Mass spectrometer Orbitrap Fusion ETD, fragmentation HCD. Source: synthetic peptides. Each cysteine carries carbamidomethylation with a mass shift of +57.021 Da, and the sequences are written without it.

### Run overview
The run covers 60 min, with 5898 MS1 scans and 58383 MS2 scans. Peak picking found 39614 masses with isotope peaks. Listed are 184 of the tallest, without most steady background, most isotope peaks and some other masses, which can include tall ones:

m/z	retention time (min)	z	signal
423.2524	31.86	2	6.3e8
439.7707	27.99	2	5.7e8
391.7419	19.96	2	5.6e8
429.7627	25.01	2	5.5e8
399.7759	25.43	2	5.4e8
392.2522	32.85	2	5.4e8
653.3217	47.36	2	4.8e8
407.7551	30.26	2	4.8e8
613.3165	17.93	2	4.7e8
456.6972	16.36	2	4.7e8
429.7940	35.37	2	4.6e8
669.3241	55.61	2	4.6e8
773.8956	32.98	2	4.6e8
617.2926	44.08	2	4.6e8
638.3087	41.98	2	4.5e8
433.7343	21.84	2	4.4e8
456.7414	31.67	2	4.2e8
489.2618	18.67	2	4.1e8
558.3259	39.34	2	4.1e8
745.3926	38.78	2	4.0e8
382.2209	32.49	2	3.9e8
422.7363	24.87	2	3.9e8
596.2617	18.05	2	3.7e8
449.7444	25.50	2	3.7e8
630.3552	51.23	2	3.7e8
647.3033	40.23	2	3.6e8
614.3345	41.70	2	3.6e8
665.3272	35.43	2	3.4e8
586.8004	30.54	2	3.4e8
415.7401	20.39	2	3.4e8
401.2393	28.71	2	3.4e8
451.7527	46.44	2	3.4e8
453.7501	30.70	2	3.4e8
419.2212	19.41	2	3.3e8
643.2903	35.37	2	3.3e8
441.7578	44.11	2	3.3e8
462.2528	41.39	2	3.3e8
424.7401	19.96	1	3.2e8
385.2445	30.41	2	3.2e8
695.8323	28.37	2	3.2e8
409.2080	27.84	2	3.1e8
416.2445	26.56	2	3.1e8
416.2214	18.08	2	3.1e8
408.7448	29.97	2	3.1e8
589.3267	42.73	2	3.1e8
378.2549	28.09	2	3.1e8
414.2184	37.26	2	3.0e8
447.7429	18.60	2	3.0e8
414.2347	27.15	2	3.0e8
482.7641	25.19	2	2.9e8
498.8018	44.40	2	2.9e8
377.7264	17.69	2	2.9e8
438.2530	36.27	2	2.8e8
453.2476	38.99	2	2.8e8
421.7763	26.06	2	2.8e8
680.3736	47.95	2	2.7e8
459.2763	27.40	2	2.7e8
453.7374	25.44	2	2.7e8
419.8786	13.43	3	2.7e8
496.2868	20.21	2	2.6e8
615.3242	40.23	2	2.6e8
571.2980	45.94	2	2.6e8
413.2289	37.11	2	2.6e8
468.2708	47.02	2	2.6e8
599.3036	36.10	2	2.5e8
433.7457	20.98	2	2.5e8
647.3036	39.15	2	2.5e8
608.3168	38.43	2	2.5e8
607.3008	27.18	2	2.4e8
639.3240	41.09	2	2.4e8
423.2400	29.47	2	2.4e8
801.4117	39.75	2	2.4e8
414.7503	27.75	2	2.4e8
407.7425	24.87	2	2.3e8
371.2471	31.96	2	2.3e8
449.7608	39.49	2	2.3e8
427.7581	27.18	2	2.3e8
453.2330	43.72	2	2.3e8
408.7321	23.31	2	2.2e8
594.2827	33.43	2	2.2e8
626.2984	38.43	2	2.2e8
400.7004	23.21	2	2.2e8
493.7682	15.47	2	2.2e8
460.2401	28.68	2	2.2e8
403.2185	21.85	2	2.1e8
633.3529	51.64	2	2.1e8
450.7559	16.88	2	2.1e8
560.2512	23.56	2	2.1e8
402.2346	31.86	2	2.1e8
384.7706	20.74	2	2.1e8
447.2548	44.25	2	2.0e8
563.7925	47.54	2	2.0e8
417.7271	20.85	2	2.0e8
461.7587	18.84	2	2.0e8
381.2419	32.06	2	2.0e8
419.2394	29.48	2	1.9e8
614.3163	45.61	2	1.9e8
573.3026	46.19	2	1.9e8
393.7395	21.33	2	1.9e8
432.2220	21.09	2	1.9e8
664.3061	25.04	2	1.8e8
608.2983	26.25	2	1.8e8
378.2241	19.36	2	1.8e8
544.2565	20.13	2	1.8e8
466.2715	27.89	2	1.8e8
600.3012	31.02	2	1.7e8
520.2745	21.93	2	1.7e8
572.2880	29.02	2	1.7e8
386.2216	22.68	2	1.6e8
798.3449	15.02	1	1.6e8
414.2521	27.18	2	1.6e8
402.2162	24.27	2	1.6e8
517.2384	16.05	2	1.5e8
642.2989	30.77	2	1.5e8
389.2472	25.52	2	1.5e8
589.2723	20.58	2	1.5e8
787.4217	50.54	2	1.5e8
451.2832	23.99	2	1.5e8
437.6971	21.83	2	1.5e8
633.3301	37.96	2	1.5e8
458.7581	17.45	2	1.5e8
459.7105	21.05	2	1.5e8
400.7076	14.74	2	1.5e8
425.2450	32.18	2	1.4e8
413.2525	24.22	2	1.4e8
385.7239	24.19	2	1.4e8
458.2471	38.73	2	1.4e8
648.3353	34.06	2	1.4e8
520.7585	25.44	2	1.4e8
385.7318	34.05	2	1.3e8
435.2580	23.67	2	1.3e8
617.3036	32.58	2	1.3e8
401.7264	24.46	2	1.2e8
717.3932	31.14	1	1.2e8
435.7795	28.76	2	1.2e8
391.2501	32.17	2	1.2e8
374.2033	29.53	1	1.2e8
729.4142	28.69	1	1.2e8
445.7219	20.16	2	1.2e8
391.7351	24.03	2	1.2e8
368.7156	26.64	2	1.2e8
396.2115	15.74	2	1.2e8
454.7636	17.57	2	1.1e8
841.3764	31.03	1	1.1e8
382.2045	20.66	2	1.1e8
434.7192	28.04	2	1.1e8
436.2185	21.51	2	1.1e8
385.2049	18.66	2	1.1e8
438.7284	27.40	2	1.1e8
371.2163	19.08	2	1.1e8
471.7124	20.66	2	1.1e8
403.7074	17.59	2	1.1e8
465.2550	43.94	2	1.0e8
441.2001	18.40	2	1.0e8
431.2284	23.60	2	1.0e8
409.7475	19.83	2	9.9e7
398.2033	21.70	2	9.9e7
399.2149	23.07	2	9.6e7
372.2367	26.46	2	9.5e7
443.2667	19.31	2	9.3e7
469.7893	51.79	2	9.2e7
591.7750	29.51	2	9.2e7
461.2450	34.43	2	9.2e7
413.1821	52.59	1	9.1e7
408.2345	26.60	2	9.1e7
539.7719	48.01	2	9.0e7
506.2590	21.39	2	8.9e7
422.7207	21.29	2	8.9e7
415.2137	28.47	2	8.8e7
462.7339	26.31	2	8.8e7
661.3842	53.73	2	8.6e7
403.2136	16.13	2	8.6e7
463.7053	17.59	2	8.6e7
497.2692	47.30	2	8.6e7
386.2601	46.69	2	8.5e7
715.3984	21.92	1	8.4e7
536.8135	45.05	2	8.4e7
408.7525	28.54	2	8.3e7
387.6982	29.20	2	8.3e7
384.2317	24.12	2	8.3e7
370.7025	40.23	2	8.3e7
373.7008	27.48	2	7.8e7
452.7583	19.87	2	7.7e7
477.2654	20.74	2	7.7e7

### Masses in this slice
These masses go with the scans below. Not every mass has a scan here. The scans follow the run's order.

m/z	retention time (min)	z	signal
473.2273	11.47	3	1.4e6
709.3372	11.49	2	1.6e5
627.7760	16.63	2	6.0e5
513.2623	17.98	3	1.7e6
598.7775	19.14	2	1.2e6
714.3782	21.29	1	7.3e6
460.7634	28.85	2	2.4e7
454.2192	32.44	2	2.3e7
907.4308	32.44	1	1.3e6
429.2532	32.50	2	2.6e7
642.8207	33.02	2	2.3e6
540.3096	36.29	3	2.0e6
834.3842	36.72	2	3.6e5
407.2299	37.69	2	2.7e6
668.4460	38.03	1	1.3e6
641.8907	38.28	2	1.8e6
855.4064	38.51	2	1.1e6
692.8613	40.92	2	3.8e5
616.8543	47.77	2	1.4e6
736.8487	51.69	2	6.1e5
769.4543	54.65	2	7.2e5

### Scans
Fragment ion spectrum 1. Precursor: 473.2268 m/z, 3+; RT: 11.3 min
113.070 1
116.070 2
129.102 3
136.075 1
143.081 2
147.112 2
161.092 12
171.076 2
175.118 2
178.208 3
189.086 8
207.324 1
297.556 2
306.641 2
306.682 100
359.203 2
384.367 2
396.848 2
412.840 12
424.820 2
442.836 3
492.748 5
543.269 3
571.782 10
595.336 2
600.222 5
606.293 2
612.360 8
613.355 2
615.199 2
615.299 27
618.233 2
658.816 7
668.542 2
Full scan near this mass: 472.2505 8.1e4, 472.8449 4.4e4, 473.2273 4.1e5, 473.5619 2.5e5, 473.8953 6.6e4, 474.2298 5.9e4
Peak labels: {"y5++": 306.682, "y12++": 615.299, "a2+": 161.092, "y11++": 571.782, "y5+": 612.360, "b2+": 189.086, "y13++": 658.816, "y9++": 492.748, "y10++": 543.269, "y5-NH3+": 595.336, "y12-H2O++": 606.293, "y3+": 359.203, "y1+": 175.118, "b2-H2O+": 171.076}
What it could be: {"TSSGTGAEDPRPSR": "high, 99%"}

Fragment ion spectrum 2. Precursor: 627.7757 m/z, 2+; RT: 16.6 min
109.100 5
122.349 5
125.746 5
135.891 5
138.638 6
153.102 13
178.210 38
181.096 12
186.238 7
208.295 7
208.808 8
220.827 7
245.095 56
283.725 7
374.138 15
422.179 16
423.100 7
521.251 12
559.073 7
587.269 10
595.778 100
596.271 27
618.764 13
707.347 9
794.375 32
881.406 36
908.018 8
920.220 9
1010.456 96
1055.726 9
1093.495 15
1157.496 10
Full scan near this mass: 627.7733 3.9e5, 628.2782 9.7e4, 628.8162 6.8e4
Peak labels: {"parent-CH4SO++": 595.778, "y9+": 1010.456, "b2+": 245.095, "y8+": 881.406, "y7+": 794.375, "y3+": 422.179, "y10-CH4SO+": 1093.495, "b3+": 374.138, "parent-H2O++": 618.764, "y4+": 521.251, "b2-CH4SO+": 181.096, "y10+": 1157.496, "y6+": 707.347}
What it could be: {"PM(ox)ESSSVVSCR": "high, 99%"}

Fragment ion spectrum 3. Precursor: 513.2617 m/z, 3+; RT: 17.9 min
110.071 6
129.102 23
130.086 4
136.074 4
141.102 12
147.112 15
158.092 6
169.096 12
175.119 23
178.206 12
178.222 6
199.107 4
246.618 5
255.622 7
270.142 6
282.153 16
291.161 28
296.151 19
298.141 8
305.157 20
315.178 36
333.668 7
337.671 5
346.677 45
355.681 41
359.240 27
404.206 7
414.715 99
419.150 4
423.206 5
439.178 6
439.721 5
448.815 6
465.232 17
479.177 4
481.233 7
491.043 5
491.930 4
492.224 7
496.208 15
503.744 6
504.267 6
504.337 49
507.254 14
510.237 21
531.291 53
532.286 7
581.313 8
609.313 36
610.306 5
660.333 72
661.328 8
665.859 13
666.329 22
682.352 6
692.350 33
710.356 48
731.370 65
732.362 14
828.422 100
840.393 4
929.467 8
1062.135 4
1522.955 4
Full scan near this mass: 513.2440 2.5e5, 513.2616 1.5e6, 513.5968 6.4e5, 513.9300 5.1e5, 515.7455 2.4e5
Peak labels: {"y8+": 828.422, "y8++": 414.715, "y6+": 660.333, "y7+": 731.370, "y5+": 531.291, "b6+": 710.356, "b6-H2O++": 346.677, "b6++": 355.681, "b5+": 609.313, "b6-H2O+": 692.350, "y3+": 359.240, "y1+": 175.119, "b4+": 510.237, "b5++": 305.157, "b5-H2O++": 296.151, "y9++": 465.232, "parent-H2O+++": 507.254, "int(PA-CO)": 141.102, "int(PA)": 169.096, "a5+": 581.313, "y9+": 929.467, "int(PAE)": 298.141, "b4-H2O+": 492.224, "b7++": 404.206, "b4++": 255.622, "int(TPA)": 270.142, "immonium H": 110.071, "y1-NH3+": 158.092, "b3+": 423.206, "b4-H2O++": 246.618, "b8++": 439.721, "int(TP)": 199.107}
What it could be: {"ERHSVTPAEGDLAR": "high, 99%"}

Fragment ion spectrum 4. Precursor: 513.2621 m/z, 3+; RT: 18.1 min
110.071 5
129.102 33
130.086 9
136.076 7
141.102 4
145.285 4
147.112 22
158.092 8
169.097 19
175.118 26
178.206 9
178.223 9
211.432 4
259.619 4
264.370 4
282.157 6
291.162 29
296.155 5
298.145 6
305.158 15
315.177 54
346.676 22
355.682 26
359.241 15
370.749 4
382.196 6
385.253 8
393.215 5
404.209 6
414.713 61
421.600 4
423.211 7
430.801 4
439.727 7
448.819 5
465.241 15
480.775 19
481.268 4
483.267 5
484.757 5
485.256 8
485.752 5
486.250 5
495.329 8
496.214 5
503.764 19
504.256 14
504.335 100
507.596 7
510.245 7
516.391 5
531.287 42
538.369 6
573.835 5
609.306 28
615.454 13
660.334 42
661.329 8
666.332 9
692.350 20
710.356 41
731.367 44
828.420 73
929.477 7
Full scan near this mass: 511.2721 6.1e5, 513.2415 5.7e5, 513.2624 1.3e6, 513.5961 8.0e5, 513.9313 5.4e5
The same precursor as scan 3 and at about the same time. Shared peaks include that scan's y3+, y5+, y6+, y7+, y8+, y8++, y9+ and y9++.
Peak labels: {"y8+": 828.420, "y8++": 414.713, "y7+": 731.367, "y5+": 531.287, "y6+": 660.334, "b6+": 710.356, "b5+": 609.306, "y1+": 175.118, "b6++": 355.682, "b6-H2O++": 346.676, "b6-H2O+": 692.350, "int(PA)": 169.097, "b5++": 305.158, "y3+": 359.241, "y9++": 465.241, "b9++": 504.256, "y1-NH3+": 158.092, "b4+": 510.245, "b3+": 423.211, "b8++": 439.727, "y9+": 929.477, "b7++": 404.209, "immonium H": 110.071, "b5-H2O++": 296.155, "int(PA-CO)": 141.102}
What it could be: {"ERHSVTPAEGDLAR": "high, 99%"}

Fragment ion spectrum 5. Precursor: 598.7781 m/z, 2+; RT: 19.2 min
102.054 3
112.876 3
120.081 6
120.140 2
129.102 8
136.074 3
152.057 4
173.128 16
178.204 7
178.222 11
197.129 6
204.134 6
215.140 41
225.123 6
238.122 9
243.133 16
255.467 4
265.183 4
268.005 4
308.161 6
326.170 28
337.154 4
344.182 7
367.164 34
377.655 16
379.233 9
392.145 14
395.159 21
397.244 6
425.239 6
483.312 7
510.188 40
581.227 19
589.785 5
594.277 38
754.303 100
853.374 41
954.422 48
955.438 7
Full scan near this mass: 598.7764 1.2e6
Peak labels: {"y7+": 754.303, "y9+": 954.422, "a2+": 215.140, "y8+": 853.374, "y6+": 594.277, "b3-H2O+": 326.170, "y7++": 377.655, "b2+": 243.133, "y1-H2O+": 129.102, "b3+": 344.182, "b4-H2O+": 425.239, "b2-H2O+": 225.123, "y2+": 204.134, "a1+": 102.054}
What it could be: {"ELTVCSSSEGK": "high, 99%"}

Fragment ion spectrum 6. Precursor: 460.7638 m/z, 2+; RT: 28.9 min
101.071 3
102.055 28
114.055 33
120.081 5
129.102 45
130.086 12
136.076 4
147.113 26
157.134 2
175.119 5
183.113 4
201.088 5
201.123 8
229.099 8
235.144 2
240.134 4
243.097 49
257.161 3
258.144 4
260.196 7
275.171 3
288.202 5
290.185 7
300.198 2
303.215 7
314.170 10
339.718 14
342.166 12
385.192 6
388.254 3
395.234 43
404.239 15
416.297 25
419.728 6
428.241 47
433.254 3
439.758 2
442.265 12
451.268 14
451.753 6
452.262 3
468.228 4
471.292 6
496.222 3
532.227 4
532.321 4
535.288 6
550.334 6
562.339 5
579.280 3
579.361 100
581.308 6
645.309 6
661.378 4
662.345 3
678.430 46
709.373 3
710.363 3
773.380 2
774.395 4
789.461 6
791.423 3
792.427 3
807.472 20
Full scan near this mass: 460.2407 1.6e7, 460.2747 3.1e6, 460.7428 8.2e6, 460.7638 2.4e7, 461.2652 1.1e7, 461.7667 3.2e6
Peak labels: {"y4+": 579.361, "b2+": 243.097, "y5+": 678.430, "y1-H2O+": 129.102, "y6-H2O++": 395.234, "b1+": 114.055, "immonium E": 102.055, "y1+": 147.113, "y3+": 416.297, "y6+": 807.472, "y6++": 404.239, "y5++": 339.718, "y1-NH3+": 130.086, "b3+": 342.166, "a3+": 314.170, "y2+": 303.215, "y4++": 290.185, "y6-H2O+": 789.461, "parent-H2O++": 451.753, "y4-NH3+": 562.339, "immonium Y": 136.076, "int(VYLR)": 532.321, "int(YLR)": 433.254}
What it could be: {"(ac)-AEVYLRK": "fairly high, 85%", "none of these": "very low, 15%"}

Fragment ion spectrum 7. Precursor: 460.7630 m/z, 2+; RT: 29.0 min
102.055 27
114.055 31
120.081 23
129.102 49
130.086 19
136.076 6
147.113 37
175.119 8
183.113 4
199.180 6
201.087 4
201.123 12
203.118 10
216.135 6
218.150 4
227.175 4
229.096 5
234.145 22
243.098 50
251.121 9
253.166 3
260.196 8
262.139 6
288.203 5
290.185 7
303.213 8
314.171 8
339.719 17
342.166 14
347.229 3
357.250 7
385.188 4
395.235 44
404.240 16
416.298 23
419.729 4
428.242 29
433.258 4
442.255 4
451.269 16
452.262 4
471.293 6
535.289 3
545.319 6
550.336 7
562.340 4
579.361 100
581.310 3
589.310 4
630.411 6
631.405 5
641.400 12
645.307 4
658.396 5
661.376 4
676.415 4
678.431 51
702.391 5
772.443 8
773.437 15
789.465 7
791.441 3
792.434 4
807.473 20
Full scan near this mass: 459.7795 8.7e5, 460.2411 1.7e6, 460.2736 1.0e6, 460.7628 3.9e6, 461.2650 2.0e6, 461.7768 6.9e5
Same precursor as scan 6 and at about the same time. Shared peaks include that scan's y2+, y3+, y4+, y4++, y5+, y5++, y6+ and y6++.
Peak labels: {"y4+": 579.361, "y5+": 678.431, "b2+": 243.098, "y1-H2O+": 129.102, "y6-H2O++": 395.235, "y1+": 147.113, "b1+": 114.055, "immonium E": 102.055, "y3+": 416.298, "y6+": 807.473, "y1-NH3+": 130.086, "y5++": 339.719, "y6++": 404.240, "b3+": 342.166, "y2+": 303.213, "a3+": 314.171, "y4++": 290.185, "y6-H2O+": 789.465, "immonium Y": 136.076, "int(YLR)": 433.258, "y4-NH3+": 562.340}
What it could be: {"(ac)-AEVYLRK": "fairly high, 90%"}

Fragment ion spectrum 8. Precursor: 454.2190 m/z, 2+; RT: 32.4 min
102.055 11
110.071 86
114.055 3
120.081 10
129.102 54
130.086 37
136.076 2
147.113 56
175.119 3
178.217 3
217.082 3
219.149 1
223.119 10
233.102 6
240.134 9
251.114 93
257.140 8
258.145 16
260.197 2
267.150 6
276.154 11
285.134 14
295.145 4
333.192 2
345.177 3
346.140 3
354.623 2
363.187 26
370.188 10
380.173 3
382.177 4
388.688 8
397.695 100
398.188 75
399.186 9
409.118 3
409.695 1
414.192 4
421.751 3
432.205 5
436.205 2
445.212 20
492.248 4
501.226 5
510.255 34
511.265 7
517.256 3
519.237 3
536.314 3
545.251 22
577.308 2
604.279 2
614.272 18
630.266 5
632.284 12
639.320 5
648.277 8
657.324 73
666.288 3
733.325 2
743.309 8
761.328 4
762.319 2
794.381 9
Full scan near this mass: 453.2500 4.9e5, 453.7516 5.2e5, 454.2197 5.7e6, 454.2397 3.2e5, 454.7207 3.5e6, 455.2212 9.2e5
Peak labels: {"y6++": 397.695, "b2+": 251.114, "immonium H": 110.071, "y5+": 657.324, "y1+": 147.113, "y1-H2O+": 129.102, "y1-NH3+": 130.086, "y4+": 510.255, "y3+": 363.187, "b4+": 545.251, "parent-H2O++": 445.212, "b5-H2O+": 614.272, "y2-H2O+": 258.145, "int(HF)": 285.134, "b5+": 632.284, "immonium E": 102.055, "y2+": 276.154, "immonium F": 120.081, "a2+": 223.119, "a3+": 370.188, "y6+": 794.381, "b6-H2O+": 743.309, "y6-H2O++": 388.688, "int(HF-CO)": 257.140, "b2-H2O+": 233.102, "int(FF-CO)": 267.150, "int(HFF)": 432.205, "int(FF)": 295.145, "b6+": 761.328, "y4-H2O+": 492.248, "int(FFS)": 382.177, "int(SE)": 217.082, "int(HFFS)": 519.237, "y3-H2O+": 345.177, "b3-H2O+": 380.173, "b1+": 114.055, "a4+": 517.256, "a6+": 733.325}
What it could be: {"(ac)-AHFFSEK": "fairly high, 90%"}

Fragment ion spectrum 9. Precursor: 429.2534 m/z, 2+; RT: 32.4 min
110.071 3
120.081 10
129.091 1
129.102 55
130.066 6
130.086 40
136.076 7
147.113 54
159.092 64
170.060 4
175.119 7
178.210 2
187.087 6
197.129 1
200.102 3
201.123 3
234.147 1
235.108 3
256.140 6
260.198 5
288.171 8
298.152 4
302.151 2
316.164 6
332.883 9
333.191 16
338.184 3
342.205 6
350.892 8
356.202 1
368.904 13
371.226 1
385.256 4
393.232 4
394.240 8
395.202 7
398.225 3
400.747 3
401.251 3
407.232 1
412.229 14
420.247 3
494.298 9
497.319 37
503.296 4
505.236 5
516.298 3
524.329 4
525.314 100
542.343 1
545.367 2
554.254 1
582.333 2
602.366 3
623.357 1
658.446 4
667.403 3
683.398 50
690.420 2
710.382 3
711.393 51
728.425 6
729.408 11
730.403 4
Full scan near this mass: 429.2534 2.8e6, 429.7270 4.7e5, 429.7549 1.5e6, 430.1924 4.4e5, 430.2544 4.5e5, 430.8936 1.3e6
Peak labels: {"b5+": 525.314, "immonium W": 159.092, "y1-H2O+": 129.102, "y1+": 147.113, "b6+": 711.393, "a6+": 683.398, "y1-NH3+": 130.086, "a5+": 497.319, "y2+": 333.191, "b4+": 412.229, "b4-NH3+": 395.202, "y2-NH3+": 316.164, "b2+": 256.140, "y4+": 503.296, "parent-H2O++": 420.247, "y5+": 602.366, "b3-NH3+": 338.184, "y6-NH3++": 371.226, "b6++": 356.202}
What it could be: {"(ac)-GRVGLWK": "medium, 70%", "none of these": "very low, 30%"}

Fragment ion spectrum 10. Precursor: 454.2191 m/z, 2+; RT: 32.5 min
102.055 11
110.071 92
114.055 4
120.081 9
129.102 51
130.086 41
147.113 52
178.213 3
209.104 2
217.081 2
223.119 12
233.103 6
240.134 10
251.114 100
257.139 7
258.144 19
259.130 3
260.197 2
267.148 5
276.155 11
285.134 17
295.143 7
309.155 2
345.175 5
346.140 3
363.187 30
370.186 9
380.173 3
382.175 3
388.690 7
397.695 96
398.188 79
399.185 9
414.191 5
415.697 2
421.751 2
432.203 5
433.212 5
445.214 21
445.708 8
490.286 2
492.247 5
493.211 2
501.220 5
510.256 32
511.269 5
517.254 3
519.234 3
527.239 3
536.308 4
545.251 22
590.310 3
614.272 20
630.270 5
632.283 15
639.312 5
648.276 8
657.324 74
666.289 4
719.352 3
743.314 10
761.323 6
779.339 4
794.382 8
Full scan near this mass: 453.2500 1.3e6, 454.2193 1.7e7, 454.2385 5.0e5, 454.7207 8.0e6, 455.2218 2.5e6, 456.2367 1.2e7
Same precursor as scan 8 and at about the same time. The peaks in common include scan 8's b6+, y1+, y2+, y3+, y4+, y5+, y6+ and y6++.
Peak labels: {"b2+": 251.114, "y6++": 397.695, "immonium H": 110.071, "y5+": 657.324, "y1+": 147.113, "y1-H2O+": 129.102, "y1-NH3+": 130.086, "y4+": 510.256, "y3+": 363.187, "b4+": 545.251, "parent-H2O++": 445.214, "b5-H2O+": 614.272, "y2-H2O+": 258.144, "int(HF)": 285.134, "b5+": 632.283, "a2+": 223.119, "y2+": 276.155, "immonium E": 102.055, "b6-H2O+": 743.314, "a3+": 370.186, "immonium F": 120.081, "parent-NH3++": 445.708, "y6+": 794.382, "int(HF-CO)": 257.139, "int(FF)": 295.143, "y6-H2O++": 388.690, "b2-H2O+": 233.103, "b6+": 761.323, "int(FF-CO)": 267.148, "int(HFF)": 432.203, "y5-H2O+": 639.312, "y4-H2O+": 492.247, "y3-H2O+": 345.175, "b1+": 114.055, "a4+": 517.254, "int(FFS)": 382.175, "b3-H2O+": 380.173, "int(HFFS)": 519.234, "b4-H2O+": 527.239, "y2-NH3+": 259.130, "int(SE)": 217.081}
What it could be: {"(ac)-AHFFSEK": "fairly high, 90%"}

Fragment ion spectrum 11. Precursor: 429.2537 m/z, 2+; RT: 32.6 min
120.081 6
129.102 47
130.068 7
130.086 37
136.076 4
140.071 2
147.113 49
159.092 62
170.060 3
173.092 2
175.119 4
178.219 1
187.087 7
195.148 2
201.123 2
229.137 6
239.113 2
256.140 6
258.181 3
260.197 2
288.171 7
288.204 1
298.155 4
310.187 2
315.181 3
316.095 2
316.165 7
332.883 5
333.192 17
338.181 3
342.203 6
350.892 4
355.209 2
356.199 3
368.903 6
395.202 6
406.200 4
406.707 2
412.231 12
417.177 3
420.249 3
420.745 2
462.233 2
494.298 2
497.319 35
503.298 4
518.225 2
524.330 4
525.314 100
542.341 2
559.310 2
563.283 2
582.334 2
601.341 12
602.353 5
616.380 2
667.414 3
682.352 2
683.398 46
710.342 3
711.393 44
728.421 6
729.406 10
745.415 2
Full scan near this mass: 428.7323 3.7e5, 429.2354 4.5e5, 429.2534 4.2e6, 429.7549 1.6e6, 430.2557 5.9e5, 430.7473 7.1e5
Peak labels: {"b5+": 525.314, "immonium W": 159.092, "y1+": 147.113, "y1-H2O+": 129.102, "a6+": 683.398, "b6+": 711.393, "y1-NH3+": 130.086, "a5+": 497.319, "y2+": 333.192, "b4+": 412.231, "y2-NH3+": 316.165, "b4-NH3+": 395.202, "b2+": 256.140, "y4+": 503.298, "parent-H2O++": 420.249, "b3-NH3+": 338.181, "y2-H2O+": 315.181, "b6++": 356.199, "b3+": 355.209, "b2-NH3+": 239.113}
What it could be: {"(ac)-GRVGLWK": "medium, 70%", "none of these": "very low, 30%"}

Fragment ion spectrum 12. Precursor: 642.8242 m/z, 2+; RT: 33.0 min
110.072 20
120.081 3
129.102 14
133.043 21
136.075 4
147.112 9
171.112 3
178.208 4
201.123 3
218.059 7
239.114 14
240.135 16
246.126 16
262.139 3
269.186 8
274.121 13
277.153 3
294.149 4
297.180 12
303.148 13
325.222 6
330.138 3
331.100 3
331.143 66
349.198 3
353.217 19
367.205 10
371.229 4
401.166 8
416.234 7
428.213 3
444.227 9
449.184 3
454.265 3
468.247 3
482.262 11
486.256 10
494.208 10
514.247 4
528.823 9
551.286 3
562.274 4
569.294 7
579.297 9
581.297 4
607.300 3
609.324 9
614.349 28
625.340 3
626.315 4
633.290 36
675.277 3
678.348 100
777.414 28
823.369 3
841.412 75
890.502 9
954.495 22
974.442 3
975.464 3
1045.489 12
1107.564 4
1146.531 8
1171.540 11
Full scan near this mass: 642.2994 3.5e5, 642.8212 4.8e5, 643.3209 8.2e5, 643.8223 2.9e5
Peak labels: {"y6+": 678.348, "y7+": 841.412, "b3+": 331.143, "y6-CH4SO+": 614.349, "y7-CH4SO+": 777.414, "y8+": 954.495, "immonium C(cam)": 133.043, "int(CI-CO)": 246.126, "y1-H2O+": 129.102, "int(CI)": 274.121, "a3+": 303.148, "y10+": 1171.540, "int(GCIY)": 494.208, "y8-CH4SO+": 890.502, "b4+": 444.227, "y1+": 147.112, "int(GC)": 218.059, "a4+": 416.234, "immonium Y": 136.075, "y5+": 581.297, "y2+": 294.149, "b2+": 171.112, "int(SL)": 201.123, "int(IY)": 277.153}
What it could be: {"LGCIYPSSLM(ox)K": "fairly high, 90%"}

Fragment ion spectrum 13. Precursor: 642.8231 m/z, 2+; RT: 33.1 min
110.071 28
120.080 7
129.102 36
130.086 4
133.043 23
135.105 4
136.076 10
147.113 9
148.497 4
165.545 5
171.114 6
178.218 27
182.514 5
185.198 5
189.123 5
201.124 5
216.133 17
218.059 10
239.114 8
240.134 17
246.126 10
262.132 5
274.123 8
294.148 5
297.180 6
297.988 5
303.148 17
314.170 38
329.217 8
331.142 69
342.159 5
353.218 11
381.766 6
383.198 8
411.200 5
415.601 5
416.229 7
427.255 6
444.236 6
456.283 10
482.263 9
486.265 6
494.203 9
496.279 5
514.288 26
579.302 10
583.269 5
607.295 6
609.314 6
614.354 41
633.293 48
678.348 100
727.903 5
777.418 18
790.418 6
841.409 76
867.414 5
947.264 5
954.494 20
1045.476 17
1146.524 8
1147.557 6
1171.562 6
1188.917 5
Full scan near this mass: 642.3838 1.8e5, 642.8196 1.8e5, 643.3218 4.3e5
Same precursor as scan 12 and at about the same time. Recurring here: scan 12's b3+, b4+, y1+, y2+, y6+, y7+, y8+ and y10+.
Peak labels: {"y6+": 678.348, "y7+": 841.409, "b3+": 331.142, "y6-CH4SO+": 614.354, "y1-H2O+": 129.102, "immonium C(cam)": 133.043, "y8+": 954.494, "y7-CH4SO+": 777.418, "a3+": 303.148, "immonium Y": 136.076, "int(GCIY)": 494.203, "y1+": 147.113, "a4+": 416.229, "y10+": 1171.562, "b5+": 607.295, "b4+": 444.236, "b2+": 171.114, "y2+": 294.148, "y1-NH3+": 130.086}
What it could be: {"LGCIYPSSLM(ox)K": "high, 99%"}

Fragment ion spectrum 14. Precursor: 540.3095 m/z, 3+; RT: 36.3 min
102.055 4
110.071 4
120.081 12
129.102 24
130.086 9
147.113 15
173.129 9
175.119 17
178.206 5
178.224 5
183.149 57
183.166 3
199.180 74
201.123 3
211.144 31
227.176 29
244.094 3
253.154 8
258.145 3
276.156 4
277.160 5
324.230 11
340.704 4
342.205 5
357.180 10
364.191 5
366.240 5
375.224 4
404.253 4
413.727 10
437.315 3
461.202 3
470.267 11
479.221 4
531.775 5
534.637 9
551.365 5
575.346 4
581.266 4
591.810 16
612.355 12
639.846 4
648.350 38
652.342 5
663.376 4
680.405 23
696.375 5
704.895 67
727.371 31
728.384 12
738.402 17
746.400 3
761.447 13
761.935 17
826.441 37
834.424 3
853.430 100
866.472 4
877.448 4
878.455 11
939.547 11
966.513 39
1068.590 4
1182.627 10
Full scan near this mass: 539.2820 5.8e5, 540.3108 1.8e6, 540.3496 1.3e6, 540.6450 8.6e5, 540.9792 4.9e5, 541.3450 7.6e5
Peak labels: {"int(II-CO)": 199.180, "y12++": 704.895, "a2+": 183.149, "y11++": 648.350, "y7+": 826.441, "y6+": 727.371, "b2+": 211.144, "int(II)": 227.176, "y1-H2O+": 129.102, "b6+": 680.405, "y10++": 591.810, "y1+": 147.113, "y13++": 761.447, "b13-NH3++": 728.384, "y5+": 612.355, "b3+": 324.230, "y8++": 470.267, "y7++": 413.727, "y10+": 1182.627, "int(LNE)": 357.180, "y1-NH3+": 130.086, "parent-NH3+++": 534.637, "int(EIV)": 342.205, "b5+": 551.365, "y12-NH3++": 696.375, "y6++": 364.191, "immonium H": 110.071, "y2+": 276.156, "y3+": 404.253, "b6-NH3+": 663.376, "immonium E": 102.055, "y11-NH3++": 639.846, "y2-H2O+": 258.145, "int(NE)": 244.094, "b4+": 437.315}
What it could be: {"PIILNEIVDAHKEK": "high, 99%"}

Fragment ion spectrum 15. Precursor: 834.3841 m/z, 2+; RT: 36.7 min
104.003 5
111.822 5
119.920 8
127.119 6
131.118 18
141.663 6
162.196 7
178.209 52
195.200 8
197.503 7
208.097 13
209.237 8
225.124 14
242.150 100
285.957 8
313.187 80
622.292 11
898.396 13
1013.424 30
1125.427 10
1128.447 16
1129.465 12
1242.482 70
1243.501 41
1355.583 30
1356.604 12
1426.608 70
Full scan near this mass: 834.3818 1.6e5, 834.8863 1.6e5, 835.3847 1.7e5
Peak labels: {"b2+": 242.150, "b3+": 313.187, "y12+": 1426.608, "y10+": 1242.482, "y11+": 1355.583, "y8+": 1013.424, "y9+": 1128.447, "b2-NH3+": 225.124, "y7+": 898.396, "y5+": 622.292}
What it could be: {"LQALNDDFEEMNTK": "high, 99%"}

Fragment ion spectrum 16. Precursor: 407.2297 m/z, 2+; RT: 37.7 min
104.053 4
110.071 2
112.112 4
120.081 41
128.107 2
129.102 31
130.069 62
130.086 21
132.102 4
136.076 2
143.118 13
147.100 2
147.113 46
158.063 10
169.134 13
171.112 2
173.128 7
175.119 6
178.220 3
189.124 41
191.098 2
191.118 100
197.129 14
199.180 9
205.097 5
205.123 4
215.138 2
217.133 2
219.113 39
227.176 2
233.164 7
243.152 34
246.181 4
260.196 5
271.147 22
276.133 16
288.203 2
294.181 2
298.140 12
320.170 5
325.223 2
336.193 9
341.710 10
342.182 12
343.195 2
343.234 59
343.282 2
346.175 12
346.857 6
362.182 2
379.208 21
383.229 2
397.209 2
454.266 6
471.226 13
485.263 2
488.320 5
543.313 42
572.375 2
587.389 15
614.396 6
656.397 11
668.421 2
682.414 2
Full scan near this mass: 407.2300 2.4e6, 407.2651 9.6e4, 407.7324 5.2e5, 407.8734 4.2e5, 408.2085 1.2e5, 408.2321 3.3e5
Peak labels: {"a1+": 130.069, "y3+": 343.234, "y1+": 147.113, "y5+": 543.313, "a2+": 243.152, "y1-H2O+": 129.102, "b2+": 271.147, "y1-NH3+": 130.086, "int(PV)": 197.129, "b4+": 471.226, "int(PV-CO)": 169.134, "b3+": 342.182, "int(AEP)": 298.140, "y6+": 656.397, "b1+": 158.063, "y4-H2O+": 454.266, "y2+": 246.181, "immonium M": 104.053, "int(AEPV)": 397.209, "y3-H2O+": 325.223}
What it could be: {"(+26)-MLAEPVK": "fairly high, 85%", "none of these": "very low, 15%"}

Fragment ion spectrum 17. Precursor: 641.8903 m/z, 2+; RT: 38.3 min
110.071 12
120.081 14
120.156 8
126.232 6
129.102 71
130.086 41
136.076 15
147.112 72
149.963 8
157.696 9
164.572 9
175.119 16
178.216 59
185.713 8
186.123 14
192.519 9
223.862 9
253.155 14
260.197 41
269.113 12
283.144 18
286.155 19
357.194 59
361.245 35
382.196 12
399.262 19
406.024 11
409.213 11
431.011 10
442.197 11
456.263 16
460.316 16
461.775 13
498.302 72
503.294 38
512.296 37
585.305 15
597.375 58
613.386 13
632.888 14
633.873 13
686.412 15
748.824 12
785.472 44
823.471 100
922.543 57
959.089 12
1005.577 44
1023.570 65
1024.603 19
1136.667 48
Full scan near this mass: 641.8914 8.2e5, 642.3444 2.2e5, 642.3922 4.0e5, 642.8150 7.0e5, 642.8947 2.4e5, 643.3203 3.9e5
Peak labels: {"b7+": 823.471, "y1+": 147.112, "b4+": 498.302, "y1-H2O+": 129.102, "b9+": 1023.570, "b5+": 597.375, "b8+": 922.543, "b10+": 1136.667, "y7+": 785.472, "b9-H2O+": 1005.577, "y2+": 260.197, "y1-NH3+": 130.086, "b9-H2O++": 503.294, "b9++": 512.296, "y3+": 361.245, "y4+": 460.316, "y6+": 686.412, "parent-H2O++": 632.888, "b8++": 461.775}
What it could be: {"RLIDVPEVTIK": "high, 99%"}

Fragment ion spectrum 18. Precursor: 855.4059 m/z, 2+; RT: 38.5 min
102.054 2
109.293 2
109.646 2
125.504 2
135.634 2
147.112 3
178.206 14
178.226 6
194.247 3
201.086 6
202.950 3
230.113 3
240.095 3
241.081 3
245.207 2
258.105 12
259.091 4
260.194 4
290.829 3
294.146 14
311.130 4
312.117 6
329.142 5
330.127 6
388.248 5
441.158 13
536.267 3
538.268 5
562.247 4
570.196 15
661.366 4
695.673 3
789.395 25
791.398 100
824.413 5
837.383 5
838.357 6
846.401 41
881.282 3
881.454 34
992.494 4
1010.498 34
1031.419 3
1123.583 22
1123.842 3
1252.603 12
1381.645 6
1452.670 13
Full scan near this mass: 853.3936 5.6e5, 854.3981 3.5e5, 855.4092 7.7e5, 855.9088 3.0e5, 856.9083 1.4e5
Peak labels: {"parent-H2O++": 846.401, "y7+": 881.454, "y8+": 1010.498, "y9+": 1123.583, "b5-NH3+": 570.196, "b4-NH3+": 441.158, "y12+": 1452.670, "y10+": 1252.603, "b2+": 258.105, "b3-NH3+": 312.117, "int(EA)": 201.086, "y11+": 1381.645, "int(EAE)": 330.127, "b3+": 329.142, "y3+": 388.248, "y6+": 824.413, "int(EE)": 259.091, "y5+": 661.366, "y8-H2O+": 992.494, "y2+": 260.194, "b3-H2O+": 311.130, "b2-NH3+": 241.081, "b2-H2O+": 240.095, "a2+": 230.113, "y1+": 147.112, "b9-H2O+": 1031.419, "immonium E": 102.054}
What it could be: {"QEAEELEGYCIQLK": "high, 99%"}

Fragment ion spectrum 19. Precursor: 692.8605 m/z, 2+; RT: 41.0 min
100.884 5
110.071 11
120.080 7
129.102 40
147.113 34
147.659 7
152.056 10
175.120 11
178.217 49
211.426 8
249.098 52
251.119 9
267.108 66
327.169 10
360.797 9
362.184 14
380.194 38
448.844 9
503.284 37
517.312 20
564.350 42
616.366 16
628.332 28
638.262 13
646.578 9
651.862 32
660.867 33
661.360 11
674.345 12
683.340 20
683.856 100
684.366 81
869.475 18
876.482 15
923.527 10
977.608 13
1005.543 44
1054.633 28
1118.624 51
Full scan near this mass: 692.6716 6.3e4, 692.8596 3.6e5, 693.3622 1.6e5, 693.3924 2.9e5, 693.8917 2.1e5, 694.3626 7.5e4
Peak labels: {"parent-H2O++": 683.856, "b2+": 267.108, "b2-H2O+": 249.098, "y9+": 1118.624, "y8+": 1005.543, "y1-H2O+": 129.102, "b3+": 380.194, "y4+": 503.284, "y1+": 147.113, "parent-CH4SO++": 660.867, "y10++": 628.332, "y5+": 616.366, "y7+": 876.482, "b3-H2O+": 362.184, "b5-H2O+": 638.262, "immonium H": 110.071}
What it could be: {"EHLEM(ox)LIDQLK": "high, 99%"}

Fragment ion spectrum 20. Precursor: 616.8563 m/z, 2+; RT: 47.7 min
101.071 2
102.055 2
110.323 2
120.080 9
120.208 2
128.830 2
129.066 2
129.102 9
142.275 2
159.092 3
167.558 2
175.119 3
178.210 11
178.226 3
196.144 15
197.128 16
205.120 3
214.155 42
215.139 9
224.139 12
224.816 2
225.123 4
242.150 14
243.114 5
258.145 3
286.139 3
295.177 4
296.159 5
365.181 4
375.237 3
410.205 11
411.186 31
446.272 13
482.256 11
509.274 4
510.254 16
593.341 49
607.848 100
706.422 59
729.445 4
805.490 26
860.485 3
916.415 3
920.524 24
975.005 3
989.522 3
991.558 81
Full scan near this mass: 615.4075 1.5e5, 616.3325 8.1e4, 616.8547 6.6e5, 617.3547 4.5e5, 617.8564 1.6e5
Peak labels: {"parent-H2O++": 607.848, "y9+": 991.558, "y6+": 706.422, "y5+": 593.341, "a2+": 214.155, "b4-NH3+": 411.186, "y7+": 805.490, "y8+": 920.524, "b5-NH3+": 510.254, "b2+": 242.150, "y4+": 446.272, "b2-H2O+": 224.139, "b4-H2O+": 410.205, "immonium F": 120.080, "b3-NH3+": 296.159, "b2-NH3+": 225.123, "b3-H2O+": 295.177, "b5-H2O+": 509.274, "int(ADV)": 286.139, "y1+": 175.119, "y3+": 375.237, "a1+": 101.071}
What it could be: {"QIADVIFATVR": "high, 99%"}

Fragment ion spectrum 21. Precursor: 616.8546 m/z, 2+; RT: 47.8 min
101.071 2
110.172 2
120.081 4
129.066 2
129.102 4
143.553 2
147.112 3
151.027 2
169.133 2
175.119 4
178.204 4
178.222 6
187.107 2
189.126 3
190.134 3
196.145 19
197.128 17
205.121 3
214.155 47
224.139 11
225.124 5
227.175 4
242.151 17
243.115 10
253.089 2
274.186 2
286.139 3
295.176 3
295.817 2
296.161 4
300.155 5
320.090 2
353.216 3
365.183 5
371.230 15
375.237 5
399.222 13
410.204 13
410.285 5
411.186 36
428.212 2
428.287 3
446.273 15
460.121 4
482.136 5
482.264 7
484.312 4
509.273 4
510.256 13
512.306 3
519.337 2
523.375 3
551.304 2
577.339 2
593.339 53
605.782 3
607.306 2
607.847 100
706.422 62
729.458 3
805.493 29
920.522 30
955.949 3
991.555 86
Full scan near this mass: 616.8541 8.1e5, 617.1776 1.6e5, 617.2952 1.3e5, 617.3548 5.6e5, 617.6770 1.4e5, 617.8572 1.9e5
Same precursor as scan 20 and at about the same time. Recurring here: scan 20's y1+, y3+, y4+, y5+, y6+, y7+, y8+ and y9+.
Peak labels: {"parent-H2O++": 607.847, "y9+": 991.555, "y6+": 706.422, "y5+": 593.339, "a2+": 214.155, "b4-NH3+": 411.186, "y8+": 920.522, "y7+": 805.493, "b2+": 242.151, "y4+": 446.273, "b5-NH3+": 510.256, "b4-H2O+": 410.204, "int(IADV)": 399.222, "b2-H2O+": 224.139, "y3+": 375.237, "int(IAD)": 300.155, "b2-NH3+": 225.124, "y1+": 175.119, "b3-NH3+": 296.161, "immonium F": 120.081, "b5-H2O+": 509.273, "int(ADV)": 286.139, "b3-H2O+": 295.176, "y2+": 274.186, "b4+": 428.212, "a1+": 101.071}
What it could be: {"QIADVIFATVR": "high, 99%"}

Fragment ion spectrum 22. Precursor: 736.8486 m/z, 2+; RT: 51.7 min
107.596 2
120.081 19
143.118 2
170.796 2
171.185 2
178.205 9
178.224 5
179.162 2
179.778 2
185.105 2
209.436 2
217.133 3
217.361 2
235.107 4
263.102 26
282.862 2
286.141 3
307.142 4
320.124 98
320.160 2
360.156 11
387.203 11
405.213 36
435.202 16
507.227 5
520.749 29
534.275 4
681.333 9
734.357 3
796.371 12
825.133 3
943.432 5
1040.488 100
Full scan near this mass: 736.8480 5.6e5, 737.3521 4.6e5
Peak labels: {"y9+": 1040.488, "b3+": 320.124, "y9++": 520.749, "b2+": 263.102, "immonium F": 120.081, "y4+": 435.202, "y7+": 796.371, "int(PFD)": 360.156, "y6+": 681.333, "y8+": 943.432, "int(PFDF)": 507.227, "a2+": 235.107, "y2+": 307.142, "y5+": 534.275, "int(DGL)": 286.141}
What it could be: {"FDGLPFDFVGACK": "high, 99%"}

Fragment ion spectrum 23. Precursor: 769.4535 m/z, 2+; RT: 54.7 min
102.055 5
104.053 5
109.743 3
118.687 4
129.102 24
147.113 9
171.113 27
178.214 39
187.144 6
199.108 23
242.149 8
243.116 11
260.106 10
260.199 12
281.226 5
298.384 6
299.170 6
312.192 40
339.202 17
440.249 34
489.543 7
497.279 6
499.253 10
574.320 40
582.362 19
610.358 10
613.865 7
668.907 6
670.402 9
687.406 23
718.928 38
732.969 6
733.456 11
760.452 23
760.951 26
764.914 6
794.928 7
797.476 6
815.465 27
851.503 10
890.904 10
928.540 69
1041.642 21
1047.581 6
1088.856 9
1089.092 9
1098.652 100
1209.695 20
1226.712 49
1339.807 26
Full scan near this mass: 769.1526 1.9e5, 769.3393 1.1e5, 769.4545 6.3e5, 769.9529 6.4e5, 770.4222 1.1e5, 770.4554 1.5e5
Peak labels: {"y10+": 1098.652, "y8+": 928.540, "y11+": 1226.712, "b3+": 312.192, "y5+": 574.320, "y13++": 718.928, "b4+": 440.249, "y7+": 815.465, "a2+": 171.113, "parent-NH3++": 760.951, "y12+": 1339.807, "y1-H2O+": 129.102, "y6+": 687.406, "b2+": 199.108, "parent-H2O++": 760.452, "y9+": 1041.642, "y11-NH3+": 1209.695, "a6+": 582.362, "int(PLQ)": 339.202, "y2+": 260.199, "b8+": 851.503, "b6+": 610.358, "y12++": 670.402, "y1+": 147.113, "int(LQ)": 242.149, "y11++": 613.865, "b5+": 497.279, "int(LQG)": 299.170, "immonium E": 102.055}
What it could be: {"TPLQGILQLGQELK": "high, 99%"}

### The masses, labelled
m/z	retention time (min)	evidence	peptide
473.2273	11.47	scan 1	TSSGTGAEDPRPSR
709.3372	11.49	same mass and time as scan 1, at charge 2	TSSGTGAEDPRPSR
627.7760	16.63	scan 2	PM(ox)ESSSVVSCR
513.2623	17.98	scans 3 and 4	ERHSVTPAEGDLAR
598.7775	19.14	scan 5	ELTVCSSSEGK
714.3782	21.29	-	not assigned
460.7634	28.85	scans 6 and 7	(ac)-AEVYLRK
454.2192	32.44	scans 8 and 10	(ac)-AHFFSEK
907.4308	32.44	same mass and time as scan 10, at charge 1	(ac)-AHFFSEK
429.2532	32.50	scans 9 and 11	(ac)-GRVGLWK (uncertain)
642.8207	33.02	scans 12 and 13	LGCIYPSSLM(ox)K
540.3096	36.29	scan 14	PIILNEIVDAHKEK
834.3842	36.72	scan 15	LQALNDDFEEMNTK
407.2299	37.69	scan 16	(+26)-MLAEPVK
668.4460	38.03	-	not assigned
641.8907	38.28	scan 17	RLIDVPEVTIK
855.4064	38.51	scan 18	QEAEELEGYCIQLK
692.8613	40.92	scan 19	EHLEM(ox)LIDQLK
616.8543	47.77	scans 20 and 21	QIADVIFATVR
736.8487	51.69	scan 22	FDGLPFDFVGACK
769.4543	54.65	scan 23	TPLQGILQLGQELK